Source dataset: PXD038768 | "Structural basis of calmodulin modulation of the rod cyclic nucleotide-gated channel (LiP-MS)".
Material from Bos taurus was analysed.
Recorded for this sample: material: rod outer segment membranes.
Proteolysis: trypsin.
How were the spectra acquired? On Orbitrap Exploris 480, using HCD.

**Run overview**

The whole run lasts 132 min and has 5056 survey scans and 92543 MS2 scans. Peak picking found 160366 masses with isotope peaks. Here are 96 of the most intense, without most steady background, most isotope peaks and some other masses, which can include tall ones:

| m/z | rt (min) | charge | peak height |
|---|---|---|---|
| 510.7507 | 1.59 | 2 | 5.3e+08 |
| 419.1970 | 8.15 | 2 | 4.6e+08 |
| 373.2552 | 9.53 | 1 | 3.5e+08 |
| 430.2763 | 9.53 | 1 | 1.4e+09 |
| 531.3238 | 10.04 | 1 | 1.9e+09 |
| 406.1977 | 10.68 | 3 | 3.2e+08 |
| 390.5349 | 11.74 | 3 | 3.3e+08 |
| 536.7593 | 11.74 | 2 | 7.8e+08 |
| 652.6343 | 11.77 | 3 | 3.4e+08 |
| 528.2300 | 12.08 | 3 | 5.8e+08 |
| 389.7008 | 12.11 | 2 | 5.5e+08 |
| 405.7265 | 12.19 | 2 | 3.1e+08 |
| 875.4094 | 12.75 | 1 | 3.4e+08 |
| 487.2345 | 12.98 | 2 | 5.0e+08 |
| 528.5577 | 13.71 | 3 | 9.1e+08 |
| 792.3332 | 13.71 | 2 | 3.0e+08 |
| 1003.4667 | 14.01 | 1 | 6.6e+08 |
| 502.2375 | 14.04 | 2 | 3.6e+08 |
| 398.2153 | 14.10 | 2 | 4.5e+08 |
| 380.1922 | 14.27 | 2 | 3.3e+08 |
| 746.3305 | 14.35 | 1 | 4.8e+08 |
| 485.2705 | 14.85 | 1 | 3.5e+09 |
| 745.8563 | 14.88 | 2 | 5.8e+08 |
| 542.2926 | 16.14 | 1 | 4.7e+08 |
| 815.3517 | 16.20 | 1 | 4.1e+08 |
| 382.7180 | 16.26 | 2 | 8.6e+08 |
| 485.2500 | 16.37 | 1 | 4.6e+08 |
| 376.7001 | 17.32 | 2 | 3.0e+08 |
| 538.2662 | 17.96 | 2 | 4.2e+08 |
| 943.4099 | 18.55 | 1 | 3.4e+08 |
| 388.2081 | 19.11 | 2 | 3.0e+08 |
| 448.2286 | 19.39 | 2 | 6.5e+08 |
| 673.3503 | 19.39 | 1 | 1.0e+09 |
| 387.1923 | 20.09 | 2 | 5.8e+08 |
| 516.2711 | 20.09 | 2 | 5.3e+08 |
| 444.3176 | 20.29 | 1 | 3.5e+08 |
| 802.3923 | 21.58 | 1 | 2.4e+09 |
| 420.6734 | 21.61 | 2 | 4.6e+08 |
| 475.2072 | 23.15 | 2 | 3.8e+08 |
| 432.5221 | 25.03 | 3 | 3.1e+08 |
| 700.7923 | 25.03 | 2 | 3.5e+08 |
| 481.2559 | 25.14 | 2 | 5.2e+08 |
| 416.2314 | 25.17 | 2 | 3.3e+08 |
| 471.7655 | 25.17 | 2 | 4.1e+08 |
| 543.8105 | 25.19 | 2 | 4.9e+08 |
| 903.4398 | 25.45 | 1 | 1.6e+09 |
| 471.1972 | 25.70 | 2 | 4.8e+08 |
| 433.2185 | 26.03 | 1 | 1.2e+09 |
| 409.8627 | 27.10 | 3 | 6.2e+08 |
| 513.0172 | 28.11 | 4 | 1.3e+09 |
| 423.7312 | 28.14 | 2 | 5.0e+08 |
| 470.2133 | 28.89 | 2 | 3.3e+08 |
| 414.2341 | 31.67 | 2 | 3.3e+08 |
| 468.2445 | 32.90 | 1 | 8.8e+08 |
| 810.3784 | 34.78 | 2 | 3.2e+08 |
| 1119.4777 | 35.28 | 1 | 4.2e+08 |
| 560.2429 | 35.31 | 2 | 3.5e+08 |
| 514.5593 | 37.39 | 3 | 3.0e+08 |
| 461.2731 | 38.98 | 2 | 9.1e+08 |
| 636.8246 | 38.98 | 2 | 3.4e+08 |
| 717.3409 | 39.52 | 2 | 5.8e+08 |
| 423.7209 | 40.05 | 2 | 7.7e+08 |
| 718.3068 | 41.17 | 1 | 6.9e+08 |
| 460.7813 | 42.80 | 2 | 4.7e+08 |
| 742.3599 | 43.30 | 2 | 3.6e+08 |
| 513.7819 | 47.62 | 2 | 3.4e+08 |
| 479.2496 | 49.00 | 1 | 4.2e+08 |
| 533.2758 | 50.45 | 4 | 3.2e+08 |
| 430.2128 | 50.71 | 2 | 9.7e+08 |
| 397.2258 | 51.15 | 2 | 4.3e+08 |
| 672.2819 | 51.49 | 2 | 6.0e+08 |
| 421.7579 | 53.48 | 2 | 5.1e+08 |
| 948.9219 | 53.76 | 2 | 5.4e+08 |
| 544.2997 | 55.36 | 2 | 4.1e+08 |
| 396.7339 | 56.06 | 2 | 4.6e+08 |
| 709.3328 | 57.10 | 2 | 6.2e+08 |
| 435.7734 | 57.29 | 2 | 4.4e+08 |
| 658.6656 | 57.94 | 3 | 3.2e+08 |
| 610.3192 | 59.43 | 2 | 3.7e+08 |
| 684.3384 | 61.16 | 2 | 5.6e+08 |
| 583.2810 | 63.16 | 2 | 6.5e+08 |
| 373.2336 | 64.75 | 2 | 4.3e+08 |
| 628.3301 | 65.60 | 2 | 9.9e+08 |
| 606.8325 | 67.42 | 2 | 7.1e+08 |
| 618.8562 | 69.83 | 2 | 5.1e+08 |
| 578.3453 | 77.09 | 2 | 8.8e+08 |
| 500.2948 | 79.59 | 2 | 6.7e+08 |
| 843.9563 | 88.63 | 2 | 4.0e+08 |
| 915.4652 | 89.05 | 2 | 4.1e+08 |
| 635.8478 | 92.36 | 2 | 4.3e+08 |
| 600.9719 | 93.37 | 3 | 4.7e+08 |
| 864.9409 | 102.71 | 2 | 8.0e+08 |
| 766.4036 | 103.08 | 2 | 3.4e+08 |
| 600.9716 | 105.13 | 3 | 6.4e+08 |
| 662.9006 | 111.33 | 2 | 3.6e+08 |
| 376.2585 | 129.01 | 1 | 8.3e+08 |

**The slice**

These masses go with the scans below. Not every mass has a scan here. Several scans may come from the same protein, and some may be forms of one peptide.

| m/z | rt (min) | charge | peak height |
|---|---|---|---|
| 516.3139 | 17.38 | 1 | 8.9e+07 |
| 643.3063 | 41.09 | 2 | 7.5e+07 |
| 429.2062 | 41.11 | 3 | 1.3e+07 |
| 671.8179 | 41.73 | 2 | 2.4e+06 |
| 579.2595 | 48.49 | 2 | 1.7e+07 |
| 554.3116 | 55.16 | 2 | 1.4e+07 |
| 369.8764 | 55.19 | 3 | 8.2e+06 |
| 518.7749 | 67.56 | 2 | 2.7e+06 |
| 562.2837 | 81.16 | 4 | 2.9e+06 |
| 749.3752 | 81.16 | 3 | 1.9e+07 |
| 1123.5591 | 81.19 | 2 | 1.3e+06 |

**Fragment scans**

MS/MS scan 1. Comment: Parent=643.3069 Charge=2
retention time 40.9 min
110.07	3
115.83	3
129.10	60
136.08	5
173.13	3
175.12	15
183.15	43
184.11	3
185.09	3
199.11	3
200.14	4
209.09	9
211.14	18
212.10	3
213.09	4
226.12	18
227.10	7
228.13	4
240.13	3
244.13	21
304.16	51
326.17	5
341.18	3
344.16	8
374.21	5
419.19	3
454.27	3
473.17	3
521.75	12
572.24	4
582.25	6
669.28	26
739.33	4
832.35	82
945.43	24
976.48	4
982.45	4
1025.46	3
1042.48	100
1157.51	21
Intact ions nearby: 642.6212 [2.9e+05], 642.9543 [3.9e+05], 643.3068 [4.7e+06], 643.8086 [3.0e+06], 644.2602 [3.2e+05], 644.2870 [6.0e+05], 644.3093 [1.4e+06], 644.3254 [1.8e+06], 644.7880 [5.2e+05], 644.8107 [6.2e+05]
Matched peaks: y8 1042.48, y6 832.35, y2 304.16, internal PI-CO 183.15, y5 669.28, y7 945.43, y9 1157.51, b2 244.13, internal PI 211.14, b2-H2O 226.12, y1 175.12, y8^2 521.75, b2-NH3 227.10, y4 582.25, Y immonium 136.08, internal DPI 326.17, internal PIY 374.21, internal DP 213.09, internal PIYSYD 739.33, b8 982.45, y8-NH3 1025.46, b4 454.27, internal DP-CO 185.09, y3 419.19, b3 341.18
Leading candidate: KDPIYSYDER
Conf.: 0.99

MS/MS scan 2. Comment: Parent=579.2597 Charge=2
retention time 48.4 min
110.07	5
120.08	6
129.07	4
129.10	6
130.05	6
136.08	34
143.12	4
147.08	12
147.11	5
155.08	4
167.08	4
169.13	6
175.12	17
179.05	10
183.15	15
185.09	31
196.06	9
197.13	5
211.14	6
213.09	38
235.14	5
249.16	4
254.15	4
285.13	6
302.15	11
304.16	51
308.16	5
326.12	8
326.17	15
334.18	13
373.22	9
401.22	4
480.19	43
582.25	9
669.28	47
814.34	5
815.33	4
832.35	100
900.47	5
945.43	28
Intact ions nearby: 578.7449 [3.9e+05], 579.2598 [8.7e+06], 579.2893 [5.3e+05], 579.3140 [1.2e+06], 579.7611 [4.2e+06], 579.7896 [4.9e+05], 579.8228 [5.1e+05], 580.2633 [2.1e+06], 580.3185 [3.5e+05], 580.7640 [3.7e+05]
Relative to scan 1, this peptide measures about 128.09 Da lighter. The peaks in common include scan 1's y1, y2, y4, y5, y6 and y7. Shifted by that mass: that scan's b3 to 213.09 (b2 here), b4 to 326.17 (b3 here).
Matched peaks: y6 832.35, y2 304.16, y5 669.28, b2 213.09, Y immonium 136.08, a2 185.09, y7 945.43, y1 175.12, internal PI-CO 183.15, b3 326.17, y4 582.25, internal PI 211.14, b3-H2O 308.16, y6-H2O 814.34, y6-NH3 815.33
Leading candidate: DPIYSYDER
Conf.: 0.99

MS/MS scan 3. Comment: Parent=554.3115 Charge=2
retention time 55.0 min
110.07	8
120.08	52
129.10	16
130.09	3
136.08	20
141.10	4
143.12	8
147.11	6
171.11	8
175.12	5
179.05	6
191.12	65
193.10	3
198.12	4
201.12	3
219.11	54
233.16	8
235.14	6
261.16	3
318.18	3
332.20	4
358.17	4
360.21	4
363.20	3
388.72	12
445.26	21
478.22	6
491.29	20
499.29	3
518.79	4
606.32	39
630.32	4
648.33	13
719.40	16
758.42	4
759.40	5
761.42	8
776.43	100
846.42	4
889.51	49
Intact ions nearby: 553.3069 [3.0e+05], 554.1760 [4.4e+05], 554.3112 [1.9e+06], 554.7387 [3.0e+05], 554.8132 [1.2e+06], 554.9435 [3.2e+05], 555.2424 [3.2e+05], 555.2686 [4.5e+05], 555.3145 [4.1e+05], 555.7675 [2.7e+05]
Matched peaks: y7 776.43, a2 191.12, b2 219.11, F immonium 120.08, y8 889.51, y5 606.32, y8^2 445.26, y4 491.29, y1-H2O 129.10, y6 719.40, y7^2 388.72, internal LG 171.11, internal FL-CO 233.16, internal LG-CO 143.12, y1 147.11, y7-NH3 759.40, b3 332.20, y9^2 518.79, y7-H2O 758.42, y6^2 360.21, y1-NH3 130.09, internal FL 261.16, internal FLG 318.18
Leading candidate: AFLGIDSTRK
Conf.: 0.99

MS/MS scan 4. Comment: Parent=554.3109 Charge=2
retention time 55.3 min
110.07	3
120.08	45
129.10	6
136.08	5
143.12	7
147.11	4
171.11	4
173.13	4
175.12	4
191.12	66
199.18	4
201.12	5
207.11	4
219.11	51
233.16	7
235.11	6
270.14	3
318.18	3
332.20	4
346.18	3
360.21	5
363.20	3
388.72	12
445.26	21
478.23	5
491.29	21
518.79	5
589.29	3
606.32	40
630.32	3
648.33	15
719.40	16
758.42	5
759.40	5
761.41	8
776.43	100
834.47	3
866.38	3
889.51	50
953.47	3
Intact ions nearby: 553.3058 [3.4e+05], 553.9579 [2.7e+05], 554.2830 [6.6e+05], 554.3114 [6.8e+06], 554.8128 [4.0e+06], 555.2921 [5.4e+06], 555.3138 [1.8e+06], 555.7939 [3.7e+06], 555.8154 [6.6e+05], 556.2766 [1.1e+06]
The same precursor as scan 3 and at about the same time. The peaks in common include that scan's y5, y6, y6^2, y7, y7^2, y8, y8^2 and y9^2.
Matched peaks: y7 776.43, a2 191.12, b2 219.11, y8 889.51, F immonium 120.08, y5 606.32, y8^2 445.26, y4 491.29, y6 719.40, y7^2 388.72, internal LG-CO 143.12, y1-H2O 129.10, y9^2 518.79, y7-NH3 759.40, y6^2 360.21, y7-H2O 758.42, internal LG 171.11, b3 332.20, y1 147.11, internal FLG 318.18, y5-NH3 589.29
Leading candidate: AFLGIDSTRK
Conf.: 0.99

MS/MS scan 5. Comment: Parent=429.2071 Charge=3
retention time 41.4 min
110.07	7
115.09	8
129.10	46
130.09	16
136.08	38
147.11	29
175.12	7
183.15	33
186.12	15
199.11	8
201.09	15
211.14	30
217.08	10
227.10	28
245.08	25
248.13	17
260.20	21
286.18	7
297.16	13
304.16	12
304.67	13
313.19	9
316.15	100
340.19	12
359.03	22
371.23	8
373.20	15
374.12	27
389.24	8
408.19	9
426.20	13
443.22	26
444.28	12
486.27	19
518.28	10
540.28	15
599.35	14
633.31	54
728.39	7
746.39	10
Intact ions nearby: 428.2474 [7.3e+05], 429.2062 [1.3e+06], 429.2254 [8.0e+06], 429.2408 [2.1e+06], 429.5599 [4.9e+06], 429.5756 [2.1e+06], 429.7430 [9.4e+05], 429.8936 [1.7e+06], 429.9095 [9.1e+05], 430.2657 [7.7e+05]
Matched peaks: nothing assigned
Leading candidate: no reliable match

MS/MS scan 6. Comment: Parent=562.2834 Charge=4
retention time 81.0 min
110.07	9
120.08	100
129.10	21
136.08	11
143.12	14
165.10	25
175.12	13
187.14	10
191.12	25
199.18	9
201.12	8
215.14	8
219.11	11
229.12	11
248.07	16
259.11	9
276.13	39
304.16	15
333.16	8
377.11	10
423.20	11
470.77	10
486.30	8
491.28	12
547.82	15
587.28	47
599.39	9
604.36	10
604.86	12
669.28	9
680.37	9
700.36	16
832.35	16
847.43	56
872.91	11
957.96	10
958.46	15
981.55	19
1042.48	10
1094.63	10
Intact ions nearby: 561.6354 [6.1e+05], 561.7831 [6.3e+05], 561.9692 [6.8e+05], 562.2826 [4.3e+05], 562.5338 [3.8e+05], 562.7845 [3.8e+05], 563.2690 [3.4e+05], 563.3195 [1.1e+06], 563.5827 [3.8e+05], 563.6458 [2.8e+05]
Compared with scan 1, the neutral mass is about 960.51 Da heavier. Shared peaks include that scan's y1, y2, y5, y6 and y8.
Matched peaks: F immonium 120.08, a2 191.12, y6 832.35, y16^2 13C 958.46, y2 304.16, y1 175.12, Y immonium 136.08, y14^2 872.91, b2 219.11, y16^2 957.96, y8 1042.48, y5 669.28
Leading candidate: AFLGIDSTRKDPIYSYDER
Conf.: 0.90
Probable co-eluting peptide: SC(cam)EVIIGSTHILTPR, 3+, precursor 561.64. Ions: b2 248.07, b3 377.11, y4 486.30, y5 599.39, y9 981.55, y10 1094.63

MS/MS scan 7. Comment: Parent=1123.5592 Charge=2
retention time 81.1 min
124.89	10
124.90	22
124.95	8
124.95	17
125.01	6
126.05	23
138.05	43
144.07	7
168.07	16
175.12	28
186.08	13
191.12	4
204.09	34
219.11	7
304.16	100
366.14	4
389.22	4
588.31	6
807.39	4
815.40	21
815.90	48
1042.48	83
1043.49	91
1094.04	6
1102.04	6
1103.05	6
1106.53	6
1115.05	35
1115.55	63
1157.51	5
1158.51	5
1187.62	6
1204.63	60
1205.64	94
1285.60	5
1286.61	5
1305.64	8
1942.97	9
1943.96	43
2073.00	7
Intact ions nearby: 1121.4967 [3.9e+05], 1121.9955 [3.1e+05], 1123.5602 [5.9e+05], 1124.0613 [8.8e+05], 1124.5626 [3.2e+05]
The same neutral mass as scan 6, in a different charge state and at about the same time. Recurring here: scan 6's b2, y1, y2 and y8.
Matched peaks: y2 304.16, y8 13C 1043.49, y8 1042.48, prec-NH3^2 13C 1115.55, b11 1204.63, prec-NH3^2 1115.05, y1 175.12, y13^2 815.40, b2 219.11, y10 13C 1286.61, y10 1285.60, y9 13C 1158.51, y9 1157.51, a2 191.12, b4 389.22
Leading candidate: AFLGIDSTRKDPIYSYDER
Conf.: 0.90

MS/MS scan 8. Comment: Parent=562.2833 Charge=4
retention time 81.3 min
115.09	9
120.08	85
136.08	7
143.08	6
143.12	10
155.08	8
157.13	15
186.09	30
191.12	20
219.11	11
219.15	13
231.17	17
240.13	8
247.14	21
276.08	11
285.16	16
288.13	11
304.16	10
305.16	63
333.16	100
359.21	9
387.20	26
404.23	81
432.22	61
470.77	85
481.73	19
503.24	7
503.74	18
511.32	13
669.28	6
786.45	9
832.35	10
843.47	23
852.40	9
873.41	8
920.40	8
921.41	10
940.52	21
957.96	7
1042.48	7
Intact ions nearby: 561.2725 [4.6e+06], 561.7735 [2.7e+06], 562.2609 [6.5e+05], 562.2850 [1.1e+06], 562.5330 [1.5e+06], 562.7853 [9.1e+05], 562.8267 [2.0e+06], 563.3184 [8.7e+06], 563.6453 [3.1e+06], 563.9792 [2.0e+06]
Same neutral mass as scan 7, in a different charge state and at about the same time. The peaks in common include that scan's b2, y2 and y8.
Matched peaks: F immonium 120.08, a2 191.12, b2 219.11, y6 832.35, y2 304.16, Y immonium 136.08, y16^2 957.96, y8 1042.48, y5 669.28
Leading candidate: AFLGIDSTRKDPIYSYDER
Conf.: 0.90

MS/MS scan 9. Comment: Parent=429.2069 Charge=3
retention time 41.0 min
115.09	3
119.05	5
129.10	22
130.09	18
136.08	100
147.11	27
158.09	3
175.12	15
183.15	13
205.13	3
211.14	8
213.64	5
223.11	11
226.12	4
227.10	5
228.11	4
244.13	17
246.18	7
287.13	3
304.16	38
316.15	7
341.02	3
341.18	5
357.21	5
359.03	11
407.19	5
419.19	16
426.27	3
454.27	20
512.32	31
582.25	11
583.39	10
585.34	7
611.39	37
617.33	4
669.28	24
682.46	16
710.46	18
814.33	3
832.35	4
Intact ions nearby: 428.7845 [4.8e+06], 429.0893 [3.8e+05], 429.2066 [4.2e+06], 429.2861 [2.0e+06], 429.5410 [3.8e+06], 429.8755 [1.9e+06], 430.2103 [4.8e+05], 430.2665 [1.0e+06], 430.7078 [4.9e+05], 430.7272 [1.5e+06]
Same neutral mass as scan 1, at another charge and at about the same time. Recurring here: scan 1's b3, b4, y1, y2, y3, y4, y5 and y6.
Matched peaks: Y immonium 136.08, y2 304.16, y5 669.28, b4 454.27, b2 244.13, y3 419.19, y1 175.12, internal PI-CO 183.15, y4 582.25, internal PI 211.14, b2-NH3 227.10, b3 341.18, y6 832.35, b2-H2O 226.12, b5 617.33, y6-H2O 814.33, a4 426.27, y1-NH3 158.09, y2-NH3 287.13
Leading candidate: KDPIYSYDER
Conf.: 0.99

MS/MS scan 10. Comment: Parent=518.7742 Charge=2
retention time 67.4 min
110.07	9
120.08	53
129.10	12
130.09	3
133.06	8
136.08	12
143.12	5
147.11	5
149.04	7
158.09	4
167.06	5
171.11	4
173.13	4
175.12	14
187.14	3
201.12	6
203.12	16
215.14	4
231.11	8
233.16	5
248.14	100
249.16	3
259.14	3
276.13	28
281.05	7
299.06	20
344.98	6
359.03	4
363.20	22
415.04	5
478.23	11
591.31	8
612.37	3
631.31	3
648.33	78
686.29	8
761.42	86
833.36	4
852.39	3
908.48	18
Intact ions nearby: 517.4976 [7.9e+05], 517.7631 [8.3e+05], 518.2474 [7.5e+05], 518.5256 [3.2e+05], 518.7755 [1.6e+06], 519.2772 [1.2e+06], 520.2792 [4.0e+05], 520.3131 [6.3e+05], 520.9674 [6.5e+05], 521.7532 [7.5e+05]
Matched peaks: a2 248.14, y7 761.42, y6 648.33, F immonium 120.08, b2 276.13, y3 363.20, y8 908.48, y1 175.12, y4 478.23, y5 591.31, internal LG-CO 143.12, y1-NH3 158.09, internal LG 171.11, y6-NH3 631.31, y2-NH3 259.14
Leading candidate: (cam)-AFLGIDSTR
Conf.: 0.85

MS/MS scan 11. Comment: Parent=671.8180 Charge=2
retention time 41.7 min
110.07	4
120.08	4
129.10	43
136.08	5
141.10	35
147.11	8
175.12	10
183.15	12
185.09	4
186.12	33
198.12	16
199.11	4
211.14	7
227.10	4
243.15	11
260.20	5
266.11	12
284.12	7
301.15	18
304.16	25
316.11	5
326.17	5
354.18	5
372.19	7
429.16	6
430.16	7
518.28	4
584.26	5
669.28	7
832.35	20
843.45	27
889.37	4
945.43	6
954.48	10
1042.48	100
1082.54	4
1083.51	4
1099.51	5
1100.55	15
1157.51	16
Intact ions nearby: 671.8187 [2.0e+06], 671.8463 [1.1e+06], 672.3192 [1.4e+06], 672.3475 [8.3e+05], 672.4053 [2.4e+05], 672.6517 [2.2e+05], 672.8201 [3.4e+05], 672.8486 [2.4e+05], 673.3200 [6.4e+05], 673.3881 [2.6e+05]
Relative to scan 1, this peptide measures about 57.02 Da heavier. The peaks in common include scan 1's y1, y2, y5, y6, y7, y8 and y9. Moved by the same mass: that scan's b2 to 301.15.
Matched peaks: y8 1042.48, b1 186.12, y2 304.16, y6 832.35, b2 301.15, y9 1157.51, internal PI-CO 183.15, y1 175.12, b2-NH3 284.12, internal PI 211.14, y5 669.28, b6-H2O^2 372.19, y7 945.43, Y immonium 136.08, internal DPI 326.17
Leading candidate: (cam)-KDPIYSYDER
Conf.: 0.65
Competing matches: K(cam)DPIYSYDER - 0.25
Localization is not certain.

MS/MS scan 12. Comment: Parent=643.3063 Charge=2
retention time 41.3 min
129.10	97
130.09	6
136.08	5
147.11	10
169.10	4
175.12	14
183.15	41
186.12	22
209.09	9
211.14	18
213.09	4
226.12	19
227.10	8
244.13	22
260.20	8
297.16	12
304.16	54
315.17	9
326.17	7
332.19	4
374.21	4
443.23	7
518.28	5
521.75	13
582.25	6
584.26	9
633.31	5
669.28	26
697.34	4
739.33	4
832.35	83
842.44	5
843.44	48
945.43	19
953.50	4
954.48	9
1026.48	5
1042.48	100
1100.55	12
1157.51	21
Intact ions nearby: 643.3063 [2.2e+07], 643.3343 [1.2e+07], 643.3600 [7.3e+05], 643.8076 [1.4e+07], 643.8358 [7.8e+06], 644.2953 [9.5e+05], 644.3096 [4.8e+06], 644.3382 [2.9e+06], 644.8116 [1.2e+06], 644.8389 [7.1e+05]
The same neutral mass as scan 9, in a different charge state and at about the same time. The peaks in common include scan 9's b2, y1, y2, y4, y5 and y6.
Matched peaks: y8 1042.48, y6 832.35, y2 304.16, internal PI-CO 183.15, y5 669.28, b2 244.13, y9 1157.51, b2-H2O 226.12, y7 945.43, internal PI 211.14, y1 175.12, y8^2 521.75, b2-NH3 227.10, internal DPI 326.17, y4 582.25, Y immonium 136.08, internal DP 213.09, internal PIYSYD 739.33, internal PIY 374.21
Leading candidate: KDPIYSYDER
Conf.: 0.99

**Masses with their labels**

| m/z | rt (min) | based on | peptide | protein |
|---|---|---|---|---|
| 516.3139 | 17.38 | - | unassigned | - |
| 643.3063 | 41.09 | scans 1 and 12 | KDPIYSYDER | ABCA4 |
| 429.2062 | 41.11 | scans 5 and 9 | KDPIYSYDER | ABCA4 |
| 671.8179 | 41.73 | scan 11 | (cam)-KDPIYSYDER (site uncertain) | ABCA4 |
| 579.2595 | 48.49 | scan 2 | DPIYSYDER | ABCA4 |
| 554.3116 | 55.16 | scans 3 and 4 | AFLGIDSTRK | ABCA4 |
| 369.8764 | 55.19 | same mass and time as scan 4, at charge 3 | AFLGIDSTRK | ABCA4 |
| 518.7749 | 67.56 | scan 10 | (cam)-AFLGIDSTR | ABCA4 |
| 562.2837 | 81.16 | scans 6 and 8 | AFLGIDSTRKDPIYSYDER | ABCA4 |
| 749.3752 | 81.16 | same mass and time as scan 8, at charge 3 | AFLGIDSTRKDPIYSYDER | ABCA4 |
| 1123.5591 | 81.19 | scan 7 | AFLGIDSTRKDPIYSYDER | ABCA4 |

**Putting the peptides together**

- Scans 1, 2, 3, 4, 6, 7, 8, 9, 10, 11 and 12: 5 peptides of Retinal-specific phospholipid-transporting ATPase ABCA4 (ABCA4, F1MWM0). These scans cover residues 347-365 of its 2281 residues.